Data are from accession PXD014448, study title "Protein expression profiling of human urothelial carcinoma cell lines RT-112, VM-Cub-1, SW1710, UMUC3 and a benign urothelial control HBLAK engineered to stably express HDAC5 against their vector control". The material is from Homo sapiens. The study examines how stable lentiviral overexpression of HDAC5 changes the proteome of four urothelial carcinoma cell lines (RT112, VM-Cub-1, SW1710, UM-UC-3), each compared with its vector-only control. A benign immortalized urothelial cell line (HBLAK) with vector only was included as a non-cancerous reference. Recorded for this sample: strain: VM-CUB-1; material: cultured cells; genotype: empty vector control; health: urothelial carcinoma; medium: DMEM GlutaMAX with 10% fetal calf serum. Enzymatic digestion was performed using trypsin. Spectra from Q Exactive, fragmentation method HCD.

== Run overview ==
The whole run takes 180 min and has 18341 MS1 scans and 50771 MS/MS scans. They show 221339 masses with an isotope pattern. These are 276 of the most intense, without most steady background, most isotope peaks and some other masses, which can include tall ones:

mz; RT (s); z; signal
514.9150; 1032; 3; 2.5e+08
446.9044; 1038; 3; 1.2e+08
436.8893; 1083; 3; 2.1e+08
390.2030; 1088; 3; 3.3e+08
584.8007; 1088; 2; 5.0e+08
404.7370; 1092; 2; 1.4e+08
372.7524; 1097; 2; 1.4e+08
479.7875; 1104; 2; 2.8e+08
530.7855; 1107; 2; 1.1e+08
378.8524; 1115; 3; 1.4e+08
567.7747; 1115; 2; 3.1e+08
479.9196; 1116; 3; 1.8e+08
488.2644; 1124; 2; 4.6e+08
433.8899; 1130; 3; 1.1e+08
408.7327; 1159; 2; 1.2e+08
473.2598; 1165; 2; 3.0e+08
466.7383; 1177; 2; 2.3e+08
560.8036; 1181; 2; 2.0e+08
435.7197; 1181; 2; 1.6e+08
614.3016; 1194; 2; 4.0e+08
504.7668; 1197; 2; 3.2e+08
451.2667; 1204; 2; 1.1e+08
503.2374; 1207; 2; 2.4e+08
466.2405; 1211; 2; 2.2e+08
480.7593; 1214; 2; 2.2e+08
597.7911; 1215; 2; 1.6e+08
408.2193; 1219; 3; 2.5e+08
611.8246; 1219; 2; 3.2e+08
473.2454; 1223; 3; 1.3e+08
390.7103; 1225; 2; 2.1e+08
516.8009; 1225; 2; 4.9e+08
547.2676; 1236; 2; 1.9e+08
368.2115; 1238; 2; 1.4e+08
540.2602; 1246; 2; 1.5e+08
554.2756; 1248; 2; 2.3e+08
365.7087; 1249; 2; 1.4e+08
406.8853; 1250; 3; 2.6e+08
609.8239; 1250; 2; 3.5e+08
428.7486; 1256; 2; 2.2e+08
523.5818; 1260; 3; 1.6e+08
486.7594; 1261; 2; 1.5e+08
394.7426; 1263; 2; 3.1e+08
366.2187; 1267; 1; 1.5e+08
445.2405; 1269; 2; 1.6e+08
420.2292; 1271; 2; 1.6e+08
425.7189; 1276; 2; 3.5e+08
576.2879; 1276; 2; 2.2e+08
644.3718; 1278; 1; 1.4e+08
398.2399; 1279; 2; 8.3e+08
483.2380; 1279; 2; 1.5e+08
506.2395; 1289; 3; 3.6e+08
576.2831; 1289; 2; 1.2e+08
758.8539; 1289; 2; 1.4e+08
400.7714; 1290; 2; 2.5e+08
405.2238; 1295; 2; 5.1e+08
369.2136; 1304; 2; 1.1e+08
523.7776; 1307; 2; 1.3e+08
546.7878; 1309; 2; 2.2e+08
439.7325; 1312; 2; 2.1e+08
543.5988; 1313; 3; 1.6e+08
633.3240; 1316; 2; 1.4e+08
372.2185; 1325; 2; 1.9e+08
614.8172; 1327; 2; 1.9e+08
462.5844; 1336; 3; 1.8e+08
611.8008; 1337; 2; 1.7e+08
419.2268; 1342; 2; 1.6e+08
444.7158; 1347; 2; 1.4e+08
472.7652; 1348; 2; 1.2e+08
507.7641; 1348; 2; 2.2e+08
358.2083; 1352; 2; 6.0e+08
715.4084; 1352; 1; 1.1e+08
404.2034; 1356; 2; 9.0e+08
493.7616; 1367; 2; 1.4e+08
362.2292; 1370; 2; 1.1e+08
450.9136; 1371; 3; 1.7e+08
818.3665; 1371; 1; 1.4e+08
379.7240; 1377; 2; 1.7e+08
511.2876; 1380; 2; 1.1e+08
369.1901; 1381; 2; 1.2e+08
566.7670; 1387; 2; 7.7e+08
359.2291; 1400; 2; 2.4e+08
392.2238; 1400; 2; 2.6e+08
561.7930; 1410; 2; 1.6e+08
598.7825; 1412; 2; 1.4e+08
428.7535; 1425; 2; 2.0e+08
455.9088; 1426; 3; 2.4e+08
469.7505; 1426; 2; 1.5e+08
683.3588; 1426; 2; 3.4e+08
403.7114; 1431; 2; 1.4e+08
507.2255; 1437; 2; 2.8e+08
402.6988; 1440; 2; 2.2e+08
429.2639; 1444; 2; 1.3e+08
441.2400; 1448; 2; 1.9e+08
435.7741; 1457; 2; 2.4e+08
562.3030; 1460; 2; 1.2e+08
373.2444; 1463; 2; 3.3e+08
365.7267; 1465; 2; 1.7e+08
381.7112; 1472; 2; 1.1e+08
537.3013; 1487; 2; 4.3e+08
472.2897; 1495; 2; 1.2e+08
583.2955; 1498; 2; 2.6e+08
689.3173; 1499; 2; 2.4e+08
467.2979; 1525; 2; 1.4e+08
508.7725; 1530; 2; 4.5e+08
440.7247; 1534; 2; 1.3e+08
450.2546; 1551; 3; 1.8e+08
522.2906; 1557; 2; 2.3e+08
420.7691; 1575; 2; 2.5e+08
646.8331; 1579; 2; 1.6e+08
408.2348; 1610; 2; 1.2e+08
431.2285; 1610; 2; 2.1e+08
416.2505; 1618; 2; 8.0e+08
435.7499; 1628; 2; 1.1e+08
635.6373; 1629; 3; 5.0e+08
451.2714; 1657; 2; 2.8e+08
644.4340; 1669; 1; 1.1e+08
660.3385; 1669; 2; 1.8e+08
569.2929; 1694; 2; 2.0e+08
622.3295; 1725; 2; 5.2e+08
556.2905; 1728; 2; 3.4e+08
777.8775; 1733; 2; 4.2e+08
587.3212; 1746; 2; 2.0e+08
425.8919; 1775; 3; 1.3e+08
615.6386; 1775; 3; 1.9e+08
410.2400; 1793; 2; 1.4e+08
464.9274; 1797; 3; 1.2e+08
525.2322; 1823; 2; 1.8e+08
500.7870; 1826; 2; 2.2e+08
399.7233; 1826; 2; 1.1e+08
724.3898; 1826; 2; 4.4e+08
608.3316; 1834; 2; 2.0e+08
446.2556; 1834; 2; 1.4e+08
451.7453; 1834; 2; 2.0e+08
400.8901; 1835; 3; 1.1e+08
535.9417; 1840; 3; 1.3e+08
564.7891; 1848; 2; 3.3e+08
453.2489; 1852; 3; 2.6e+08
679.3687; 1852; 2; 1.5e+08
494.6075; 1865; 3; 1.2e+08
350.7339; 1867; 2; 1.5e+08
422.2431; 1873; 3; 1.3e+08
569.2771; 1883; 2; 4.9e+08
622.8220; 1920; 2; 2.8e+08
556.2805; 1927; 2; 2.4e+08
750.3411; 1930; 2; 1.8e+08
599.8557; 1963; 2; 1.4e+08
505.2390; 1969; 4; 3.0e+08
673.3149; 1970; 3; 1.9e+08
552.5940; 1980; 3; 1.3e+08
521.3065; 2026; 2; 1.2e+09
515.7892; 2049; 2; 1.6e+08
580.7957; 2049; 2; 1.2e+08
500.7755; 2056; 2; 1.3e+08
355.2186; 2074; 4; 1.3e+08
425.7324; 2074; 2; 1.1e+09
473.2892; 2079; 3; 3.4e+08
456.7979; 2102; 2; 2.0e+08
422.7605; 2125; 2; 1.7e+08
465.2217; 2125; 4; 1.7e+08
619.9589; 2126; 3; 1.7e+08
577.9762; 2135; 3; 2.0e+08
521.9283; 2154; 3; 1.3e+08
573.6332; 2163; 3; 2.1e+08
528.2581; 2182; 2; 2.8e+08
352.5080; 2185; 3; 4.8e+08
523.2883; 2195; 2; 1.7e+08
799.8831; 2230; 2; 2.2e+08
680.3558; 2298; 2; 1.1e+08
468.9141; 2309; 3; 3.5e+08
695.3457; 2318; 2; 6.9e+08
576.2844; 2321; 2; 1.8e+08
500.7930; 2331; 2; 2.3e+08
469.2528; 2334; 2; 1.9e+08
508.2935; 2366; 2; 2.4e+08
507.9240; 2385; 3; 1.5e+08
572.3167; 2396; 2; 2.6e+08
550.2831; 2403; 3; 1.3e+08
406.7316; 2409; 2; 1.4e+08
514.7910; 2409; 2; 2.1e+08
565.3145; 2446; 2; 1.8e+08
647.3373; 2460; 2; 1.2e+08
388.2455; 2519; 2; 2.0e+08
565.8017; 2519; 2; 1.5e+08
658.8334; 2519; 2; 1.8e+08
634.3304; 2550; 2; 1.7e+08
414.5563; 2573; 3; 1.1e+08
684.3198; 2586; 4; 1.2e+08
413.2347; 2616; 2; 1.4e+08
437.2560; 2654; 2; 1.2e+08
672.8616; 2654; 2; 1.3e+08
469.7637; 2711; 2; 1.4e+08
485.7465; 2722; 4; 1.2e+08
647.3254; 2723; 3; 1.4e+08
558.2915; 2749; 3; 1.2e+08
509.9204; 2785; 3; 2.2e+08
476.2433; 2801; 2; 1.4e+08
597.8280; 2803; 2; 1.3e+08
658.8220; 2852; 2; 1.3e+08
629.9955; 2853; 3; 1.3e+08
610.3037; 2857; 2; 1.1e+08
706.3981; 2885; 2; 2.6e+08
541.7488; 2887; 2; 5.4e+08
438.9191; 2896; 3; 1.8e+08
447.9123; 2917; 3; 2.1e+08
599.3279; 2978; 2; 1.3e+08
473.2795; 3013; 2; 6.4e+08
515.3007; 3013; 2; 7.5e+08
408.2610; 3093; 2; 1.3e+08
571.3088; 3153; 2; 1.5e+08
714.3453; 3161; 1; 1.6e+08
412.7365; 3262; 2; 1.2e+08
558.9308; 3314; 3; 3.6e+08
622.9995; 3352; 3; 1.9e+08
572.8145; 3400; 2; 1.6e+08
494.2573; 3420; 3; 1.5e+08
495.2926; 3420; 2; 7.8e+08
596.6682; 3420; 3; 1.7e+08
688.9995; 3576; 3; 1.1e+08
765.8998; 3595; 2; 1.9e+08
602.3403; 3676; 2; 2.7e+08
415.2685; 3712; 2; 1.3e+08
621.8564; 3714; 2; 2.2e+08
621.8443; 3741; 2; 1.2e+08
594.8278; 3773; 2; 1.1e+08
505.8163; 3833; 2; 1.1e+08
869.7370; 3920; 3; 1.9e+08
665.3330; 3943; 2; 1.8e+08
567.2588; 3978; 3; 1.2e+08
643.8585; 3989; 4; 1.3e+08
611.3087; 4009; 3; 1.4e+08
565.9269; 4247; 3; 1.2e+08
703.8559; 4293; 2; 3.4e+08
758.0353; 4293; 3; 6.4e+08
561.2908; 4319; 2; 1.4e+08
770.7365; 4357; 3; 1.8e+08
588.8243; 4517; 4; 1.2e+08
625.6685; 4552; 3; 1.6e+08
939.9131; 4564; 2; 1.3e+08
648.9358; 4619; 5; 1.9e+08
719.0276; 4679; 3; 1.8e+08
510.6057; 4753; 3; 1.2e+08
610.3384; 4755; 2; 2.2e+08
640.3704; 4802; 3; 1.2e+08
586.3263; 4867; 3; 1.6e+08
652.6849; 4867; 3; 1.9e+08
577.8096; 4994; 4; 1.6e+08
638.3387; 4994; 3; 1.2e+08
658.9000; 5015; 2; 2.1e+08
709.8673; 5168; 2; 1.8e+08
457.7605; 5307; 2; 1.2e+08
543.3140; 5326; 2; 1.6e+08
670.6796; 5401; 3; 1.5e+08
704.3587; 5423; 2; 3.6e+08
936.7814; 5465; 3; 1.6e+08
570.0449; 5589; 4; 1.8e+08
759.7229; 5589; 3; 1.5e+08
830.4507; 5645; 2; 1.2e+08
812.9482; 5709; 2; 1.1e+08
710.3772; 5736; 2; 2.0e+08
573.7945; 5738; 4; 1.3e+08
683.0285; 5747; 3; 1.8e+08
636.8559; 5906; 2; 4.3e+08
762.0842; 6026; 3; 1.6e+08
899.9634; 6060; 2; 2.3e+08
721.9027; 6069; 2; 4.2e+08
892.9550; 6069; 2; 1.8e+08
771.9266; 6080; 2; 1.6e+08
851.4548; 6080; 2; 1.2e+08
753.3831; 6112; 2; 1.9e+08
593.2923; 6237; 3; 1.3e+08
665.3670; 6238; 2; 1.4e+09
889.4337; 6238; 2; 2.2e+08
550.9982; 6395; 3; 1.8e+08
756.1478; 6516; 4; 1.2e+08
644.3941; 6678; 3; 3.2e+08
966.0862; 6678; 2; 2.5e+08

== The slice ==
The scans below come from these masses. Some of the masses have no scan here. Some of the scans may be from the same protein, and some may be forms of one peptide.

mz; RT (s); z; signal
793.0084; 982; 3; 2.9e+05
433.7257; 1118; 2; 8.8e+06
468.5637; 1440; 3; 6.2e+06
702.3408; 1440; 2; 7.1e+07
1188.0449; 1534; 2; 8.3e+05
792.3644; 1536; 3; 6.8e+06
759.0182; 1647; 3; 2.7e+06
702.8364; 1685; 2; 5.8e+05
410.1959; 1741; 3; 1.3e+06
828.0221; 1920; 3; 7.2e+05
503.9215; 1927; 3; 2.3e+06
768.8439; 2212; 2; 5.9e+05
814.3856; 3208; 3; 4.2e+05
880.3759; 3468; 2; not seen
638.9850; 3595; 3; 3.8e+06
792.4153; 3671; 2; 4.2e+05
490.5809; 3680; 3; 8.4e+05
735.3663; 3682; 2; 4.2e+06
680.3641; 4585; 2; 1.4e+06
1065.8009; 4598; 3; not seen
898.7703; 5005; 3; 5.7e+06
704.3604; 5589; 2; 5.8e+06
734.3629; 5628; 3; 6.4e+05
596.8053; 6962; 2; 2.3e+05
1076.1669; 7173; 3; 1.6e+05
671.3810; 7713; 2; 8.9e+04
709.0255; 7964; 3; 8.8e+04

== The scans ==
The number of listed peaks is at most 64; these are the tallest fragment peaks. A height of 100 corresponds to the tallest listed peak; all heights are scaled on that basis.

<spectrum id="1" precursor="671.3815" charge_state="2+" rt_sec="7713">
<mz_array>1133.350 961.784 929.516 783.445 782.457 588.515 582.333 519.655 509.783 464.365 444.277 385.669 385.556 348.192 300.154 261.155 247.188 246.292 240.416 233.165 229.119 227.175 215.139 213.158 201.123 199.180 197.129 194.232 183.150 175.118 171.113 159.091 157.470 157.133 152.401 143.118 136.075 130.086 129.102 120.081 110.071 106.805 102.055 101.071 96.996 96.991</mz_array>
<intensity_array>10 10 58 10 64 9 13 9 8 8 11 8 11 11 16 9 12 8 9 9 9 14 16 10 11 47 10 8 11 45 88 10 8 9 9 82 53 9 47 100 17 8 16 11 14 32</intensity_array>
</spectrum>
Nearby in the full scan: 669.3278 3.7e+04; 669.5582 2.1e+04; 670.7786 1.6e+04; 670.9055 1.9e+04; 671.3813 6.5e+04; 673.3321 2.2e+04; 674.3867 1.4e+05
Top hit: GLELFSLFLFR [0.99]
Protein: Ribonuclease 3 (DROSHA, Q9NRR4)
Interpreted peaks:
- imm. E, 102.055
- imm. F, 120.081
- a2, 143.118
- b2, 171.113
- y1, 175.118
- internal-SL, 201.123
- b3, 300.154
- internal-LFS, 348.192
- y4, 582.333
- y6, 782.457
- y7, 929.516

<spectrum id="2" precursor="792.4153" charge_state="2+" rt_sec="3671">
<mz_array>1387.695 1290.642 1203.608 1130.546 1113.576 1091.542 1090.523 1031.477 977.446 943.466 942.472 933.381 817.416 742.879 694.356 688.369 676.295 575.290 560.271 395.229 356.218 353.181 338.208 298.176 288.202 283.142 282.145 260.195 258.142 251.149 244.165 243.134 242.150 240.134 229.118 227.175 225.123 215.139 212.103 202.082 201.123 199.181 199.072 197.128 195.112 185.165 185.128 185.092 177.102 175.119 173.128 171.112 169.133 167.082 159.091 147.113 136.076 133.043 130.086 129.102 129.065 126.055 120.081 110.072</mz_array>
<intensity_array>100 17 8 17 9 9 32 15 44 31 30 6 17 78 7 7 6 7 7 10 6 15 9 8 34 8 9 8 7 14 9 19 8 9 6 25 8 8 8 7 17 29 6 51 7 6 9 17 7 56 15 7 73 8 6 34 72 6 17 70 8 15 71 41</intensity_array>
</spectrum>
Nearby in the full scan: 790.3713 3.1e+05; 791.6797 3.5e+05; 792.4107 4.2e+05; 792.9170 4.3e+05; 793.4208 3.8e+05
Top hit: VPPSLLC[Carbamidomethyl]EINTNAR [0.99]
Protein: p21-activated protein kinase-interacting protein 1 (PAK1IP1, Q9NWT1)
Interpreted peaks:
- imm. C(cam), 133.043
- a2, 169.133
- y1, 175.119
- b2, 197.128
- internal-PPS, 282.145
- internal-PSL, 298.176
- internal-PPSL, 395.229
- y5, 575.290
- y6, 688.369
- y12²⁺, 694.356
- y13²⁺, 742.879
- y7, 817.416
- y8, 977.446
- y9, 1090.523
- y10, 1203.608
- y11, 1290.642
- y12, 1387.695

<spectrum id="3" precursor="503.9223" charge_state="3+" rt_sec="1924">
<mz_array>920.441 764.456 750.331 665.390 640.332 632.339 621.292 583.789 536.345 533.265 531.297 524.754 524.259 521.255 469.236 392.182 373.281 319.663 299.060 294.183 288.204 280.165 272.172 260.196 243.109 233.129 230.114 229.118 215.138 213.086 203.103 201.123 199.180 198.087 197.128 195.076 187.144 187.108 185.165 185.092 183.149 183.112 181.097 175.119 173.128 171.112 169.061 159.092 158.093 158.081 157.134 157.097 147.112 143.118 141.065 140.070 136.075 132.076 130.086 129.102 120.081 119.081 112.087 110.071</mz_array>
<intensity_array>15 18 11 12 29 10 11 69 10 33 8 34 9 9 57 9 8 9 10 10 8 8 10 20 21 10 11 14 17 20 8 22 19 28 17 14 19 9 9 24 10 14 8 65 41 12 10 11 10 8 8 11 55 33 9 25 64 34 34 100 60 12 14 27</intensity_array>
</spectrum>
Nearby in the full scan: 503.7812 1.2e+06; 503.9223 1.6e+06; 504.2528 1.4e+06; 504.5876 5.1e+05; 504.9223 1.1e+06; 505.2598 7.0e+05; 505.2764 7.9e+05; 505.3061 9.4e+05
Top hit: ETLTQGLEFC[Carbamidomethyl]RR [0.99]
Protein: Lanosterol synthase (LSS, P48449)
Interpreted peaks:
- imm. R-NH3, 112.087
- imm. F, 120.081
- y1-NH3, 158.093
- y1, 175.119
- a2, 203.103
- b2-H2O, 213.086
- y4²⁺, 319.663
- y7²⁺, 469.236
- y8-H2O²⁺, 524.259
- y8-NH3²⁺, 524.754
- y8²⁺, 533.265
- y9²⁺, 583.789
- y4-NH3, 621.292
- y10²⁺, 640.332
- y5-NH3, 750.331
- y7-NH3, 920.441

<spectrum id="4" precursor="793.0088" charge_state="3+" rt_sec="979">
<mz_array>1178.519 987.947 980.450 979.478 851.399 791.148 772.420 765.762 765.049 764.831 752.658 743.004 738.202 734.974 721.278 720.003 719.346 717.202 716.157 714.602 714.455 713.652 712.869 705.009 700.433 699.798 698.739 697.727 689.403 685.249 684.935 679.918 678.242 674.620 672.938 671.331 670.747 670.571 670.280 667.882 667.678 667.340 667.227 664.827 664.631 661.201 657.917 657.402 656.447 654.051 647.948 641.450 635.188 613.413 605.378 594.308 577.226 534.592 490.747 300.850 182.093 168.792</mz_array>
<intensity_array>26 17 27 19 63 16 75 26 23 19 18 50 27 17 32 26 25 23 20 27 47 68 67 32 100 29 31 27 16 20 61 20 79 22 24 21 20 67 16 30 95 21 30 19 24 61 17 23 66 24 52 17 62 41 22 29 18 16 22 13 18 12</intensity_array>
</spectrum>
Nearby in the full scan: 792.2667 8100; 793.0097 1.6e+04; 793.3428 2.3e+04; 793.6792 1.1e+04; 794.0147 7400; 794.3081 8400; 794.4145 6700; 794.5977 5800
Top hit: no confident match

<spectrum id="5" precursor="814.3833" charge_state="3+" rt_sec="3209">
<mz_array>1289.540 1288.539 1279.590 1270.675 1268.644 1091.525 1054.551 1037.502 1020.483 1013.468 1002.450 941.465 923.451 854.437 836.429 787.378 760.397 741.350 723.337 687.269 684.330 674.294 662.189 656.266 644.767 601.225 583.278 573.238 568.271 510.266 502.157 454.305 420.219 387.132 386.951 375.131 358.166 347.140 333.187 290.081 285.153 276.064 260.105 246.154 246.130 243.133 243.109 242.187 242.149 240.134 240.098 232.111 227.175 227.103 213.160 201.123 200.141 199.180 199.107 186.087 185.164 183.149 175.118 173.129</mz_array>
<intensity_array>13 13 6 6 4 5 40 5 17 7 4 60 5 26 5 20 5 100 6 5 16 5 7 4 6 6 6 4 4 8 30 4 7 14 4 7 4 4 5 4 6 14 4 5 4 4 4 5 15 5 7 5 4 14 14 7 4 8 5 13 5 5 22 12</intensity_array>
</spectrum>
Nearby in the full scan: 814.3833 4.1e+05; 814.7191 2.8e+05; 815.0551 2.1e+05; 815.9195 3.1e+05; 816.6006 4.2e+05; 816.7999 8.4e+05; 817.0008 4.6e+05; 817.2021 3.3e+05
Top hit: LKQQEC[Carbamidomethyl]PEC[Carbamidomethyl]DVLSLGTYSASR [0.99]
Protein: Alpha-1,6-mannosyl-glycoprotein 2-beta-N-acetylglucosaminyltransferase (MGAT2, Q10469)
Interpreted peaks:
- internal-LS-CO, 173.129
- y1, 175.118
- internal-VL-CO, 185.164
- internal-PE-CO, 199.107
- internal-LS, 201.123
- internal-VL, 213.160
- internal-PE, 227.103
- b2, 242.187
- internal-C[Carbamidomethyl]D, 276.064
- internal-EC[Carbamidomethyl], 290.081
- y3, 333.187
- internal-C[Carbamidomethyl]DV, 375.131
- internal-EC[Carbamidomethyl]P, 387.132
- y4, 420.219
- internal-PEC[Carbamidomethyl]D, 502.157
- y5, 583.278
- internal-PEC[Carbamidomethyl]DV, 601.225
- b10²⁺, 644.767
- y6, 684.330
- y7-H2O, 723.337
- y7, 741.350
- b6, 787.378
- y8-H2O, 836.429
- y8, 854.437
- y9-H2O, 923.451
- y9, 941.465
- b8, 1013.468
- y10, 1054.551
- y12, 1268.644
- b10, 1288.539
- b10 M+1, 1289.540

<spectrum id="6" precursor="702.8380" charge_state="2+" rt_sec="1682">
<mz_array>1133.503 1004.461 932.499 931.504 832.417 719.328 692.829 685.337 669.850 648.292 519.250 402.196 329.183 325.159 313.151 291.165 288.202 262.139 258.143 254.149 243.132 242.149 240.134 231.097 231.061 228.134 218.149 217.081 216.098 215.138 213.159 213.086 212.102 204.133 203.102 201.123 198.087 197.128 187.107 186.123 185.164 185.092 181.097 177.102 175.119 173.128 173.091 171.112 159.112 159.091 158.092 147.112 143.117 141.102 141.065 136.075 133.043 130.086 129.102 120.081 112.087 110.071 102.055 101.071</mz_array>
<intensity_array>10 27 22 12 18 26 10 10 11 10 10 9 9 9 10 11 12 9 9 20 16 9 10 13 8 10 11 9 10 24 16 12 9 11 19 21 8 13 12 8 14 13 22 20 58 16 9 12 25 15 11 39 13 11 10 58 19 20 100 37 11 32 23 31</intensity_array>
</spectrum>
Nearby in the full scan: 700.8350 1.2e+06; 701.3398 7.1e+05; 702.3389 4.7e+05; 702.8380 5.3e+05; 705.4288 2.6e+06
Top hit: ASLEGN[Deamidated]LAETENR [0.98]
Protein: Keratin, type I cytoskeletal 17 (KRT17, Q04695) (or a close relative), a common contaminant
Interpreted peaks:
- imm. E, 102.055
- imm. R-NH3, 112.087
- b2-H2O, 141.065
- y1-NH3, 158.092
- y1, 175.119
- b3-H2O, 254.149
- y4, 519.250
- y5, 648.292
- y6, 719.328
- y7, 832.417
- y9, 1004.461
- y10, 1133.503

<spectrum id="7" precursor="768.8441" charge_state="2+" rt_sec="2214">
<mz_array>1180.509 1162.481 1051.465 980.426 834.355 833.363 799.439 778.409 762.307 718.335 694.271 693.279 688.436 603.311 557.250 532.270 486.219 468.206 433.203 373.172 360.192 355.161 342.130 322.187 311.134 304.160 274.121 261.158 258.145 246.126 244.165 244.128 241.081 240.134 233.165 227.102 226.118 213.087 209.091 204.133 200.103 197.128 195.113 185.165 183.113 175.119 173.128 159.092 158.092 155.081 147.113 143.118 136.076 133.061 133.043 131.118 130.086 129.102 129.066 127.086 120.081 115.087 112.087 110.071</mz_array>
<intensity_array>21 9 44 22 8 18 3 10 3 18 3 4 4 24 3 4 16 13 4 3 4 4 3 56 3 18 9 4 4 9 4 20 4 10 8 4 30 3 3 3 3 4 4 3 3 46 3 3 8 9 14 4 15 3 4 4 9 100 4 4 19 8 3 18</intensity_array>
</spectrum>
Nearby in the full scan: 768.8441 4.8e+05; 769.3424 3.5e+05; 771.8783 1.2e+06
Top hit: [Acetyl]-ADKEAFDDAVEER [0.99]
Protein: a variant or close relative of Histone-binding protein RBBP4 (RBBP4, Q09028)
Interpreted peaks:
- imm. R-NH3, 112.087
- imm. F, 120.081
- y1-NH3, 158.092
- y1, 175.119
- y2, 304.160
- internal-DKE-H2O, 355.161
- internal-DKE, 373.172
- y3, 433.203
- b4-H2O, 468.206
- b4, 486.219
- y4, 532.270
- b5, 557.250
- y5, 603.311
- y6, 718.335
- y7, 833.363
- y8, 980.426
- y9, 1051.465
- y10, 1180.509

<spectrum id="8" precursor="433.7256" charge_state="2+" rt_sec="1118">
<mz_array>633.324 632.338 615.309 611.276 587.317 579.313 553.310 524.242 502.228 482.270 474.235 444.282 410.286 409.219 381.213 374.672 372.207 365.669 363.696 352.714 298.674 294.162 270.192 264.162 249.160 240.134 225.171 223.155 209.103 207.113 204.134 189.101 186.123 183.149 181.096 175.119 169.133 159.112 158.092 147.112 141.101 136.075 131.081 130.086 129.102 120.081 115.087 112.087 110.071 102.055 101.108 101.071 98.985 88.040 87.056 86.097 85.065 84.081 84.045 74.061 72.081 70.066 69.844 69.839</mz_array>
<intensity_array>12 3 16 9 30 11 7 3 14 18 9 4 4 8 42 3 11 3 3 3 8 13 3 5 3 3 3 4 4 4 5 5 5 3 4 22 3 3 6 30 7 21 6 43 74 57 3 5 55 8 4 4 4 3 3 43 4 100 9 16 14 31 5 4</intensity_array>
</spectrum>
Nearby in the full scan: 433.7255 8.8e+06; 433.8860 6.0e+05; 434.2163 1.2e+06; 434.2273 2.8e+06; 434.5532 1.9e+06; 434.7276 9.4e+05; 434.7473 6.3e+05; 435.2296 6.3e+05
Top hit: SFMGPSLK [0.90]
Protein: Short transient receptor potential channel 5 (TRPC5, Q9UL62)
Interpreted peaks:
- imm. P, 70.066
- imm. K-NH3, 84.081
- imm. L/I, 86.097
- imm. K, 101.108
- imm. F, 120.081
- y1-H2O, 129.102
- y1-NH3, 130.086
- y1, 147.112
- a2, 207.113
- y4, 444.282
- y6-NH3, 615.309
- y6, 632.338

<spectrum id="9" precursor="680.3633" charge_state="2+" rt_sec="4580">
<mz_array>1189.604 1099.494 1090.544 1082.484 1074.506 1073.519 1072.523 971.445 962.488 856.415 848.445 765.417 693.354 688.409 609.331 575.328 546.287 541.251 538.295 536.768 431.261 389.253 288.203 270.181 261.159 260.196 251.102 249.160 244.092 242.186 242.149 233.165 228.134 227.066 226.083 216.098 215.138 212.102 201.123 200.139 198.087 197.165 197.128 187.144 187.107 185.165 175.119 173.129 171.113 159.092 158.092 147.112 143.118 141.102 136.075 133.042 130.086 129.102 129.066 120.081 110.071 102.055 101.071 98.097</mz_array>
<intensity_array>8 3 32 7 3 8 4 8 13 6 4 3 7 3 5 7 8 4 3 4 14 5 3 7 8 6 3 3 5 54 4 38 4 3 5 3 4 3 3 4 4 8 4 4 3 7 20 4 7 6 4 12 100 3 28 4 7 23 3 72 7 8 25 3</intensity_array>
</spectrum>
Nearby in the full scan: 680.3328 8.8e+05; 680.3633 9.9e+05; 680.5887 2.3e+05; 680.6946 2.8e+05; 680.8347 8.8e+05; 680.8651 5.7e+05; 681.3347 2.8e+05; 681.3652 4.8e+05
Top hit: [Carbamidomethyl]-LVQNC[Carbamidomethyl]LWTLR [0.90]
Protein: Junction plakoglobin (JUP, P14923) (or a close relative)
Interpreted peaks:
- imm. Q, 101.071
- imm. C(cam), 133.042
- a1, 143.118
- y1-NH3, 158.092
- imm. W, 159.092
- b1, 171.113
- y1, 175.119
- internal-TL-CO, 187.144
- internal-TL-H2O, 197.128
- internal-VQ-CO, 200.139
- internal-TL, 215.138
- internal-VQ, 228.134
- a2, 242.186
- b2, 270.181
- y2, 288.203
- y3, 389.253
- y8-H2O²⁺, 536.768
- y4, 575.328
- y5, 688.409
- y6, 848.445
- y7, 962.488
- b8, 1072.523
- y8-NH3, 1073.519
- y8, 1090.544
- y9, 1189.604

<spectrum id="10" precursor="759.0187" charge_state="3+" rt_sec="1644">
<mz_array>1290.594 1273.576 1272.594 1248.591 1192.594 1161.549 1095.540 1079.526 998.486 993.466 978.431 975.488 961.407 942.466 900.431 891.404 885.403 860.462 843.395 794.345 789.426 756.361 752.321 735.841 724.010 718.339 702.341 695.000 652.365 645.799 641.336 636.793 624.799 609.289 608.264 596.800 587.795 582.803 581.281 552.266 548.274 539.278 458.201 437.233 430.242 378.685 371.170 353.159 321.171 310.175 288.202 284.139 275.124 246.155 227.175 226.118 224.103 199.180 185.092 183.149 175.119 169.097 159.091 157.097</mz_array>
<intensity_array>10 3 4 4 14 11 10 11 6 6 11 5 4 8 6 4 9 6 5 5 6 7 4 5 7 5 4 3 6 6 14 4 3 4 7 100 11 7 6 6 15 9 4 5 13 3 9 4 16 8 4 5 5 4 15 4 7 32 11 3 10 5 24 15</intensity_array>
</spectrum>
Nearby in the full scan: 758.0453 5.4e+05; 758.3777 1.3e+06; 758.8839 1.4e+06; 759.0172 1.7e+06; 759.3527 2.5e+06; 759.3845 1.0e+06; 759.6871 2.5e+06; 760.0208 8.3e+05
Top hit: SPWSNKYDPPLEDGAM[Carbamidomethyl]PSAR [0.20]; alternatively SPWSNKYDPPLED[Carbamidomethyl]GAMPSAR [0.10]; alternatively SPWSNKYDPPLE[Carbamidomethyl]DGAMPSAR [0.10]
Protein: F-actin-capping protein subunit beta (CAPZB, P47756), if the peptide is right
Interpreted peaks (best match):
- a2, 157.097
- imm. W, 159.091
- y1, 175.119
- b2, 185.092
- y2, 246.155
- b3-H2O, 353.159
- b3, 371.170
- y4, 430.242
- b4, 458.201
- internal-PPLED, 552.266
- internal-PPLEDG, 609.289
- b8-NH3, 961.407
- b8, 978.431

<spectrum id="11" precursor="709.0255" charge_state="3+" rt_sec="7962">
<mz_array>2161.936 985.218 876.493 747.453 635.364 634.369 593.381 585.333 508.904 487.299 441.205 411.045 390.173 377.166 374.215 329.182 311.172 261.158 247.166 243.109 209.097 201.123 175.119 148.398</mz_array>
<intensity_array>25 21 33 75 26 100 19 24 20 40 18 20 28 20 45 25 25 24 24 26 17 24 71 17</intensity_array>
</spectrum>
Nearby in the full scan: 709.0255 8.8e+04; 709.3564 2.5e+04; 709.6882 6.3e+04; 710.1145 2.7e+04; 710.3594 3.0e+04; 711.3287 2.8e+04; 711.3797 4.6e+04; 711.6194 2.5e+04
Top hit: NQFLDELM[Oxidation]ELEIFLAQR [0.99]
Protein: CDK5 regulatory subunit-associated protein 3 (CDK5RAP3, Q96JB5)
Interpreted peaks:
- y1, 175.119
- b2, 243.109
- internal-FL, 261.158
- y3, 374.215
- b3, 390.173
- y4, 487.299
- y5, 634.369
- y6, 747.453
- y7, 876.493

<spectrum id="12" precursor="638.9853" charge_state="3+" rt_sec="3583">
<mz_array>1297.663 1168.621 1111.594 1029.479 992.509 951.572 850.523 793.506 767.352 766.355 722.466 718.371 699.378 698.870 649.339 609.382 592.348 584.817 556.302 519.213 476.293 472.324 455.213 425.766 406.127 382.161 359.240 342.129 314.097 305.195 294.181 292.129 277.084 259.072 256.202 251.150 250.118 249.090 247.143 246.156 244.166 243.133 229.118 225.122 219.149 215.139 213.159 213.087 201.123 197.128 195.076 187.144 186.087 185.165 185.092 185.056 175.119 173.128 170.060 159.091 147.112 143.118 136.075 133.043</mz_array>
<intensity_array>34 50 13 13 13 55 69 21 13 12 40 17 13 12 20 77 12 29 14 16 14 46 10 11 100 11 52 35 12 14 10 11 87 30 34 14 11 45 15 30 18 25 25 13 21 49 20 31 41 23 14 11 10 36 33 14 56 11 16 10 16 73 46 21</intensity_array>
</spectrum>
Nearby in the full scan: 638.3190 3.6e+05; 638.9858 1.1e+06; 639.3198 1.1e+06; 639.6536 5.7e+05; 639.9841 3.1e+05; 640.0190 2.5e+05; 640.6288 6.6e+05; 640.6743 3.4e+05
Top hit: M[Oxidation]EEIVEGC[Carbamidomethyl]TGALHILAR [0.99]
Protein: Junction plakoglobin (JUP, P14923) (or a close relative)
Interpreted peaks:
- imm. C(cam), 133.043
- y1, 175.119
- internal-IV-CO, 185.165
- internal-VE-CO, 201.123
- b2-CH4SO, 213.087
- internal-IV, 213.159
- internal-EI-CO, 215.139
- internal-EI-H2O, 225.122
- internal-VE, 229.118
- internal-EI, 243.133
- y2, 246.156
- a2, 249.090
- internal-LH, 251.150
- b2-H2O, 259.072
- b2, 277.084
- y5²⁺, 305.195
- b3-CH4SO, 342.129
- y3, 359.240
- b3, 406.127
- y8²⁺, 425.766
- b4-CH4SO, 455.213
- y4, 472.324
- y9²⁺, 476.293
- b4, 519.213
- y10²⁺, 556.302
- y11²⁺, 584.817
- y5-NH3, 592.348
- y5, 609.382
- y12²⁺, 649.339
- y13²⁺, 698.870
- y6, 722.466
- y7, 793.506
- y8, 850.523
- y9, 951.572
- y10, 1111.594
- y11, 1168.621
- y12, 1297.663

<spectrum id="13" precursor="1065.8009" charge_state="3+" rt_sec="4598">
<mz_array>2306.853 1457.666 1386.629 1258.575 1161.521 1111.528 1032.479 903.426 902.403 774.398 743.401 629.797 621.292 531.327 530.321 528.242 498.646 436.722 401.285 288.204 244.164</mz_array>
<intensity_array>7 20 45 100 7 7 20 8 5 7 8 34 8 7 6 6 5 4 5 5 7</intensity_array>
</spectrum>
Top hit: DNSTASASLASN[Deamidated]GTSGGQEAGAPEEEEDELLR picked at isotope +2 [0.70]; alternatively DN[Deamidated]STASASLASNGTSGGQEAGAPEEEEDELLR picked at isotope +2 [0.15]
Protein: Remodeling and spacing factor 1 (RSF1, Q96T23)
Interpreted peaks (best match):
- y2, 288.204
- y3, 401.285
- y4, 530.321
- y4 M+1, 531.327
- y10²⁺, 629.797
- y6, 774.398
- y7, 903.426
- y8, 1032.479
- y9, 1161.521
- y10, 1258.575
- y12, 1386.629
- y13, 1457.666

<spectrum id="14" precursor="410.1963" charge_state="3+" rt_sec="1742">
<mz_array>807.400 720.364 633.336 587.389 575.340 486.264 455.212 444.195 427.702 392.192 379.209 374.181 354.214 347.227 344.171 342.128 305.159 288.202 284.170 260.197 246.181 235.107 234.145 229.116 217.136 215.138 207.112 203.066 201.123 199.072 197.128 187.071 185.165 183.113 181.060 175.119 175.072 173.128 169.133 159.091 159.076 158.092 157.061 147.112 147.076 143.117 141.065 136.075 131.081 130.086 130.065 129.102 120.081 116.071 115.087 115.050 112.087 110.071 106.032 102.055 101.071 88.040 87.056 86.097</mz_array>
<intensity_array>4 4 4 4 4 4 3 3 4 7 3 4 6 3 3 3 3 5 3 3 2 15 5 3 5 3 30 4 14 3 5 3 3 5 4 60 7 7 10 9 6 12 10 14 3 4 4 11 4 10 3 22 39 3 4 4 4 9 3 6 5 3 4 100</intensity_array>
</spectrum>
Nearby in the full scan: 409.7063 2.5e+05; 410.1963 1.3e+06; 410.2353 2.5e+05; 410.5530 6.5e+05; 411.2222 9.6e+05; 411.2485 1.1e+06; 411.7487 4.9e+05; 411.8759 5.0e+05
Top hit: EDLQLWC[Carbamidomethyl]HK [0.40]; alternatively NNHC[Carbamidomethyl]DQLTVK [0.05]
Protein: Lysocardiolipin acyltransferase 1 (LCLAT1, Q6UWP7), if the peptide is right
Interpreted peaks (best match):
- imm. L/I, 86.097
- imm. D, 88.040
- imm. Q, 101.071
- a1, 102.055
- imm. H, 110.071
- y1-H2O, 129.102
- y1-NH3, 130.086
- y1, 147.112
- imm. W, 159.091
- y2, 284.170
- y6-NH3²⁺, 427.702
- y3, 444.195

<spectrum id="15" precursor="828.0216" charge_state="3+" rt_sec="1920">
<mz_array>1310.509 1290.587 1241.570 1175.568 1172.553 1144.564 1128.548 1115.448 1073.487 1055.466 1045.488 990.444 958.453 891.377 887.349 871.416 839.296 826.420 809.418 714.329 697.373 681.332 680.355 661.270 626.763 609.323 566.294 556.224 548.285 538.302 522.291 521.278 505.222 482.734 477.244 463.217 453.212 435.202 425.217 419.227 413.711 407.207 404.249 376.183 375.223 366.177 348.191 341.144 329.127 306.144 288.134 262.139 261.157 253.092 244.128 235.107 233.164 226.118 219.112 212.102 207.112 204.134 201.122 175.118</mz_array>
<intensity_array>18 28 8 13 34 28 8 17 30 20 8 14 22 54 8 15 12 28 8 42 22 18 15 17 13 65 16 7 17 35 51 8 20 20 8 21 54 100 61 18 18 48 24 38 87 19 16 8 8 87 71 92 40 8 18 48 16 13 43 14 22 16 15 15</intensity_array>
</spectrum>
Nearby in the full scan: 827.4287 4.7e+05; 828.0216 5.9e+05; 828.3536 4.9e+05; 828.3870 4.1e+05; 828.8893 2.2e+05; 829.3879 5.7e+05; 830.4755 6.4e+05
Top hit: RPIGSWEC[Carbamidomethyl]SVC[Carbamidomethyl]C[Carbamidomethyl]VSNNAEDNK [0.90]
Protein: Nuclear pore complex protein Nup153 (NUP153, P49790)
Interpreted peaks:
- b3-H2O²⁺, 175.118
- y2-NH3, 244.128
- y2, 261.157
- y3, 376.183
- b7²⁺, 413.711
- y4, 505.222
- b6-NH3, 680.355
- b6, 697.373
- b7, 826.420
- y8, 891.377
- y9, 990.444
- a9, 1045.488
- b9-H2O, 1055.466
- b9, 1073.487
- b10, 1172.553
- y11, 1310.509

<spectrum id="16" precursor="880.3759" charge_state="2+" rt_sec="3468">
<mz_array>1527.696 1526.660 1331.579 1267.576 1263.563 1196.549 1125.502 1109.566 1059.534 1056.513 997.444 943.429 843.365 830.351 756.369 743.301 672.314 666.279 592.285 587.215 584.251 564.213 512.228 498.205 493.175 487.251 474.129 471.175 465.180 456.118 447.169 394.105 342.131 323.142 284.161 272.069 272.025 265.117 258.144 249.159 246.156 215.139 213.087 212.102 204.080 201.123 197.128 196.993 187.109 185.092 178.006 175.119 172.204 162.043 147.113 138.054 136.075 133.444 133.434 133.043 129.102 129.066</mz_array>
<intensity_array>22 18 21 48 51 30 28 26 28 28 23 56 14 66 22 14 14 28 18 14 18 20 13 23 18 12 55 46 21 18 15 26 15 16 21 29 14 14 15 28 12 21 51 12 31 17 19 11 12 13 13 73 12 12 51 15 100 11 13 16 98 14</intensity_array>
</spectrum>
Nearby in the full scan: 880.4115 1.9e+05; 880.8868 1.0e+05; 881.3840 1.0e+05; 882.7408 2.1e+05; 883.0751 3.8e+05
Top hit: C[Pyro-carbamidomethyl]YSVAAQFEEC[Carbamidomethyl]REK [0.70]
Protein: DnaJ homolog subfamily C member 13 (DNAJC13, O75165), if the peptide is right
Interpreted peaks:
- y1-H2O, 129.102
- imm. C(cam), 133.043
- imm. Y, 136.075
- y1, 147.113
- y2-H2O, 258.144
- b3, 394.105
- a4, 465.180
- b4, 493.175
- b5, 564.213
- y4, 592.285
- y7, 997.444
- y8, 1125.502
- y9, 1196.549
- y10, 1267.576

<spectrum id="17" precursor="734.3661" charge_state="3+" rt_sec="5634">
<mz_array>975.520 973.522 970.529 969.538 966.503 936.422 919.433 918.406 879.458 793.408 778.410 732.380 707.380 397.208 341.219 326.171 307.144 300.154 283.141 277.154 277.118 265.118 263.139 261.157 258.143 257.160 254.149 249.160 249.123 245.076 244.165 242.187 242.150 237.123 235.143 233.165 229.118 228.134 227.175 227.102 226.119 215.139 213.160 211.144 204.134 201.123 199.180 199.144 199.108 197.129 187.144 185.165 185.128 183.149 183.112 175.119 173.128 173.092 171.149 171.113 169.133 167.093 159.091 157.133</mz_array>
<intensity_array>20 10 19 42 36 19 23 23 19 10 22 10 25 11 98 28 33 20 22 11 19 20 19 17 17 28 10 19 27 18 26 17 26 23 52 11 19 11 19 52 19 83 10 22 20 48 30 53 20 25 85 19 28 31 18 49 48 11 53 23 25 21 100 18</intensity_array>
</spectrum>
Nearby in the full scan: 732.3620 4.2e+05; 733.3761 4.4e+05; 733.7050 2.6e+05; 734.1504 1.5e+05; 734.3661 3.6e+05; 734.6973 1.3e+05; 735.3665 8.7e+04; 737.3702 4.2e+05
Top hit: LSLGQGDSTEAATEERGPRAR [0.20]; alternatively [Carbamidomethyl]-VGSHPEGGASWLSTAANFLSR [0.15]; alternatively VGSH[Carbamidomethyl]PEGGASWLSTAANFLSR [0.10]
Interpreted peaks (best match):
- a2, 173.128
- y1, 175.119
- b2-H2O, 183.112
- b2, 201.123
- y8, 970.529

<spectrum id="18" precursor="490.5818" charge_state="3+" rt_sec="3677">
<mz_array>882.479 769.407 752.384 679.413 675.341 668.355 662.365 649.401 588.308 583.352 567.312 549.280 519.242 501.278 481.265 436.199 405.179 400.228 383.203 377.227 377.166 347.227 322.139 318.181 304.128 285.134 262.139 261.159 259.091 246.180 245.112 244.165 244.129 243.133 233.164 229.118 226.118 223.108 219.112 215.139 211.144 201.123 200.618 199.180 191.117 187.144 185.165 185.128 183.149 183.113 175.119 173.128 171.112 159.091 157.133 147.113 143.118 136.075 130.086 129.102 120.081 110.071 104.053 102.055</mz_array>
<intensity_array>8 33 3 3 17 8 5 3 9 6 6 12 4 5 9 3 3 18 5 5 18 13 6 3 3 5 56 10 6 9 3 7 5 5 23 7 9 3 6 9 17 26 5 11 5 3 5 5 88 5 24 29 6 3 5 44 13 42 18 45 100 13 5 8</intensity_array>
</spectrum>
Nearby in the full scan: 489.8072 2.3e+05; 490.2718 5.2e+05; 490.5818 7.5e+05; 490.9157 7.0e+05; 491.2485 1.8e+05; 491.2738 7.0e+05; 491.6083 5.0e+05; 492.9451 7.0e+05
Top hit: FLEEYLSSTPQR [0.99]
Protein: Dolichyl-diphosphooligosaccharide--protein glycosyltransferase subunit DAD1 (DAD1, P61803)
Interpreted peaks:
- imm. E, 102.055
- imm. F, 120.081
- imm. Y, 136.075
- y1, 175.119
- y3²⁺, 200.618
- a2, 233.164
- b2, 261.159
- y3-NH3, 383.203
- y3, 400.228
- y4, 501.278
- b4, 519.242
- y5, 588.308
- y6, 675.341

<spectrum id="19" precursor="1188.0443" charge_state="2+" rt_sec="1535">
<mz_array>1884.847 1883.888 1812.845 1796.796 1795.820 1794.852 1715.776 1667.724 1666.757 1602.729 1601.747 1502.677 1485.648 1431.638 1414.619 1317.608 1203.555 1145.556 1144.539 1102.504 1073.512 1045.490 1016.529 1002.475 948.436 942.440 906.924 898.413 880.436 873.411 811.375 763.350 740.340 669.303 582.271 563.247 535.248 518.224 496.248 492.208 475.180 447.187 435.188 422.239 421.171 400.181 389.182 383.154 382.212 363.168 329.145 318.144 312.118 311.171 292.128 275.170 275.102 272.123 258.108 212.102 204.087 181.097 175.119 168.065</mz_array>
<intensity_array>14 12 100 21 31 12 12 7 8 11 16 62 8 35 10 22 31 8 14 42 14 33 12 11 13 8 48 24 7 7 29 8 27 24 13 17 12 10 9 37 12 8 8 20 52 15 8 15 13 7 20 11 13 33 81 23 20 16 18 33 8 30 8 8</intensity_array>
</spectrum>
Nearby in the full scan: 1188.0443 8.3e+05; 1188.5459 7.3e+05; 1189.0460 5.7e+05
Top hit: YQEAAPNVANNTGPHAASC[Carbamidomethyl]FGAK [0.99]
Protein: Catenin delta-1 (CTNND1, O60716)
Interpreted peaks:
- internal-PN, 212.102
- internal-QE, 258.108
- internal-EAA, 272.123
- b2-NH3, 275.102
- y3, 275.170
- b2, 292.128
- internal-PNV, 311.171
- internal-QEA, 329.145
- internal-QEAA, 400.181
- b3, 421.171
- y4, 422.239
- b4-NH3, 475.180
- b4, 492.208
- internal-PNVAN, 496.248
- a5, 535.248
- b5, 563.247
- y5, 582.271
- y6, 669.303
- y7, 740.340
- y8, 811.375
- b8, 873.411
- y18-NH3²⁺, 898.413
- y18²⁺, 906.924
- y19²⁺, 942.440
- y9, 948.436
- y10, 1045.490
- y11, 1102.504
- y12, 1203.555
- y13, 1317.608
- y14-NH3, 1414.619
- y14, 1431.638
- y15-NH3, 1485.648
- y15, 1502.677
- y16, 1601.747
- y17, 1715.776
- y18-H2O, 1794.852
- y18-NH3, 1795.820
- y18, 1812.845
- y19, 1883.888

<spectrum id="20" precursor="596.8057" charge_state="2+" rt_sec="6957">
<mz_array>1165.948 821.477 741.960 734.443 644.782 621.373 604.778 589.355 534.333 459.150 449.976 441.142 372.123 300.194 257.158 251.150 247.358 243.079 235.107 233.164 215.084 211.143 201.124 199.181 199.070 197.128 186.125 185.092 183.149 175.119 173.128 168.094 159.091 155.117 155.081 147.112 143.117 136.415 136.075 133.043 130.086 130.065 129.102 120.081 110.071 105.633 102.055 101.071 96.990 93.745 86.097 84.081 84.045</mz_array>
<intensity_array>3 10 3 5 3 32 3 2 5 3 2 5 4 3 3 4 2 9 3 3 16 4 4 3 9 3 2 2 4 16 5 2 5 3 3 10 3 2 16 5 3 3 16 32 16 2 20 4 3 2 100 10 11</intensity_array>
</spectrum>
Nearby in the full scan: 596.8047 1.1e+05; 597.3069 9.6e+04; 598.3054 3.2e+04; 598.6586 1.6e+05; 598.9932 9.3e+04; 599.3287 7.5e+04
Top hit: C[Pyro-carbamidomethyl]VESLSFIVR [0.75]
Protein: Golgi-specific brefeldin A-resistance guanine nucleotide exchange factor 1 (GBF1, Q92538), if the peptide is right
Interpreted peaks:
- imm. E-H2O, 84.045
- imm. L/I, 86.097
- imm. E, 102.055
- imm. F, 120.081
- internal-SL-CO, 173.128
- y1, 175.119
- internal-SL, 201.124
- a2, 215.084
- internal-SF, 235.107
- b2, 243.079
- y2-NH3, 257.158
- b3, 372.123
- b4-H2O, 441.142
- b4, 459.150
- y4, 534.333
- y5, 621.373
- y6, 734.443
- y7, 821.477

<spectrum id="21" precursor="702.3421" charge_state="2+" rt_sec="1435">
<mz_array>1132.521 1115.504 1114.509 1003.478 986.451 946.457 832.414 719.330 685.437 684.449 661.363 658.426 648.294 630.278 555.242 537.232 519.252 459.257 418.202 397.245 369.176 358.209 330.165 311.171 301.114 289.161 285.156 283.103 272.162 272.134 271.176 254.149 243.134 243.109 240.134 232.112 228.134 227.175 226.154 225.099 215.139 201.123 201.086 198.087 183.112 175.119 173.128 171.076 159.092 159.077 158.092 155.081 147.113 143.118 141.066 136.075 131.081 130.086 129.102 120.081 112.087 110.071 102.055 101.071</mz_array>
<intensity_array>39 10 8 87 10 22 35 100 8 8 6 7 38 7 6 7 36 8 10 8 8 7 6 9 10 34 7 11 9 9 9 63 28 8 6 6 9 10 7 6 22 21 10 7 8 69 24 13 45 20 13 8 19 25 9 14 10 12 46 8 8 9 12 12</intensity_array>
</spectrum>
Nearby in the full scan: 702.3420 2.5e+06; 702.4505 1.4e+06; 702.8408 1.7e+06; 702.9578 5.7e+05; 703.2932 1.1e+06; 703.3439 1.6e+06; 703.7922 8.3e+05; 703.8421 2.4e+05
Against scan 6, the neutral mass is about 0.99 Da lighter. The peaks in common include that scan's y1, y4, y5, y6 and y7. Moved by the same mass: scan 6's y9 to 1003.478, y10 to 1132.521.
Top hit: ASLEGNLAETENR [0.99]
Protein: Keratin, type I cytoskeletal 17 (KRT17, Q04695) (or a close relative), a common contaminant
Interpreted peaks:
- imm. E, 102.055
- imm. R-NH3, 112.087
- a2, 131.081
- b2-H2O, 141.066
- y1-NH3, 158.092
- b2, 159.077
- internal-SL-CO, 173.128
- y1, 175.119
- internal-SL-H2O, 183.112
- internal-AE, 201.086
- internal-SL, 201.123
- internal-LE-CO, 215.139
- internal-NL, 228.134
- internal-LE, 243.134
- b3-H2O, 254.149
- y2-NH3, 272.134
- b3, 272.162
- internal-EGN-H2O, 283.103
- internal-GNL, 285.156
- y2, 289.161
- internal-EGN, 301.114
- internal-SLE, 330.165
- y3, 418.202
- y4, 519.252
- b6-NH3, 555.242
- y5-H2O, 630.278
- y5, 648.294
- y6, 719.330
- y7, 832.414
- y8, 946.457
- y9-NH3, 986.451
- y9, 1003.478
- y10-H2O, 1114.509
- y10-H2O M+1, 1115.504
- y10, 1132.521

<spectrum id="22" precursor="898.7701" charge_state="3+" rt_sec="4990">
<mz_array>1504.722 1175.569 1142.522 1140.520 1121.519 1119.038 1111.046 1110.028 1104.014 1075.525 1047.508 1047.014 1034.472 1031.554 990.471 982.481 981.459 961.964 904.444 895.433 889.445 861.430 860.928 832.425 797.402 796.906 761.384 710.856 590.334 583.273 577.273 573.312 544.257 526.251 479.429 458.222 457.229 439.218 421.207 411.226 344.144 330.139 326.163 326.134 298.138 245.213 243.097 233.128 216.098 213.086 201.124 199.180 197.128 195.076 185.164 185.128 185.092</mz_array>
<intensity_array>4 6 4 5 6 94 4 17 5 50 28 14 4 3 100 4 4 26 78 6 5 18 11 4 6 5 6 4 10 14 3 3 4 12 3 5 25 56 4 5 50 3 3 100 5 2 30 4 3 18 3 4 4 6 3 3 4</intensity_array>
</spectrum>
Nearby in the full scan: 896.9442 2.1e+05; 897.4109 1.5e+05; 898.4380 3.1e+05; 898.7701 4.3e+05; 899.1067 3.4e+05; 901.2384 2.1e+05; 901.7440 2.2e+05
Top hit: no reliable match

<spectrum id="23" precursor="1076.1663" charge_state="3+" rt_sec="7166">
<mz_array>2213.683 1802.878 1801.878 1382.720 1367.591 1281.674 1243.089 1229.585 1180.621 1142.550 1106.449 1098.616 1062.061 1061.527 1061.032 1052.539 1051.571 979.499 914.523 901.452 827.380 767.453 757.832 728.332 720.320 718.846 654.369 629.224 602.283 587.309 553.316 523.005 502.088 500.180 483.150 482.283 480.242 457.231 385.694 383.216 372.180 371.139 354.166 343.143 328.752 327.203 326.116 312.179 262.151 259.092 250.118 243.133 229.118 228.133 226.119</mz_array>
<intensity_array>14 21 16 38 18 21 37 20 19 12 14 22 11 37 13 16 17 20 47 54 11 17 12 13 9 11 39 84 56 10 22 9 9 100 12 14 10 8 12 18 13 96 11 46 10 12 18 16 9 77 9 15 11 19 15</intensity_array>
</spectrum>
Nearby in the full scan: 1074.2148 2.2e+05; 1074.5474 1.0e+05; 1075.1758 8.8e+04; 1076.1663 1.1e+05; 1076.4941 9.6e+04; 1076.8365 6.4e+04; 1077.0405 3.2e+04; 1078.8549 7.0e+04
Top hit: C[Carbamidomethyl]N[Ammonia-loss]LEEISNYYGVSGFQTTEHFLTAVAHR [0.75]
Protein: Guanine nucleotide-binding protein-like 3-like protein (GNL3L, Q9NVN8), if the peptide is right
Interpreted peaks:
- internal-LE, 243.133
- internal-EE, 259.092
- y2, 312.179
- a3, 343.143
- b3, 371.139
- y3, 383.216
- y4, 482.283
- b4-NH3, 483.150
- b4, 500.180
- y5, 553.316
- b5, 629.224
- y6, 654.369
- y7, 767.453
- y16²⁺, 901.452
- y8, 914.523
- y18²⁺, 979.499
- y9, 1051.571
- y19²⁺, 1061.032
- b9, 1106.449
- y20²⁺, 1142.550
- y10, 1180.621
- y22²⁺, 1243.089
- y11, 1281.674
- y12, 1382.720
- y16, 1801.878
- y16 M+1, 1802.878

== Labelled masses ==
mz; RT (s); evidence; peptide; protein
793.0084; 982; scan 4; no label; -
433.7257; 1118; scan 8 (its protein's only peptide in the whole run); SFMGPSLK; TRPC5 (rests on one peptide)
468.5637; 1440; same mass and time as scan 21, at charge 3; ASLEGNLAETENR; KRT17 (or a close relative), a contaminant
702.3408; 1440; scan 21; ASLEGNLAETENR; KRT17 (or a close relative), a contaminant
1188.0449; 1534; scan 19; YQEAAPNVANNTGPHAASC[Carbamidomethyl]FGAK; CTNND1
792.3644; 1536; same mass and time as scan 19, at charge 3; YQEAAPNVANNTGPHAASC[Carbamidomethyl]FGAK; CTNND1
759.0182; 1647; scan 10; SPWSNKYDPPLEDGAM[Carbamidomethyl]PSAR (only a guess); CAPZB, if the peptide is right
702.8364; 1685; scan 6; ASLEGN[Deamidated]LAETENR; KRT17 (or a close relative), a contaminant
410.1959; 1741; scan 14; EDLQLWC[Carbamidomethyl]HK (only a guess); LCLAT1, if the peptide is right
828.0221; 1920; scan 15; RPIGSWEC[Carbamidomethyl]SVC[Carbamidomethyl]C[Carbamidomethyl]VSNNAEDNK; NUP153
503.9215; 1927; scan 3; ETLTQGLEFC[Carbamidomethyl]RR; LSS
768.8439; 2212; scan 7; [Acetyl]-ADKEAFDDAVEER; a variant or close relative of RBBP4
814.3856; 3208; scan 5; LKQQEC[Carbamidomethyl]PEC[Carbamidomethyl]DVLSLGTYSASR; MGAT2
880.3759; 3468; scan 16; C[Pyro-carbamidomethyl]YSVAAQFEEC[Carbamidomethyl]REK (uncertain); DNAJC13, if the peptide is right
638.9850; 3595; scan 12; M[Oxidation]EEIVEGC[Carbamidomethyl]TGALHILAR; JUP (or a close relative)
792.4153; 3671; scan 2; VPPSLLC[Carbamidomethyl]EINTNAR; PAK1IP1
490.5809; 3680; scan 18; FLEEYLSSTPQR; DAD1
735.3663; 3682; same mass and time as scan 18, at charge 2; FLEEYLSSTPQR; DAD1
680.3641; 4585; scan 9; [Carbamidomethyl]-LVQNC[Carbamidomethyl]LWTLR; JUP (or a close relative)
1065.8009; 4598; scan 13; DNSTASASLASN[Deamidated]GTSGGQEAGAPEEEEDELLR picked at isotope +2 (uncertain); RSF1
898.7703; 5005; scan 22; no label; -
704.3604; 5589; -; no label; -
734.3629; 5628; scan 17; LSLGQGDSTEAATEERGPRAR (only a guess); -
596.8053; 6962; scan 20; C[Pyro-carbamidomethyl]VESLSFIVR (uncertain); GBF1, if the peptide is right
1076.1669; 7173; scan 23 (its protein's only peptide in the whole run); C[Carbamidomethyl]N[Ammonia-loss]LEEISNYYGVSGFQTTEHFLTAVAHR (uncertain); GNL3L, if the peptide is right (rests on one peptide)
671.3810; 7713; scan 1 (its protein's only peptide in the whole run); GLELFSLFLFR; DROSHA (rests on one peptide)
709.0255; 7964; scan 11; NQFLDELM[Oxidation]ELEIFLAQR; CDK5RAP3

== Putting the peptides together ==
- Scans 9 and 12: 2 peptides of Junction plakoglobin (JUP, P14923). These scans cover residues 368-377 and 556-572 of its 745 residues. Each could also come from a close relative.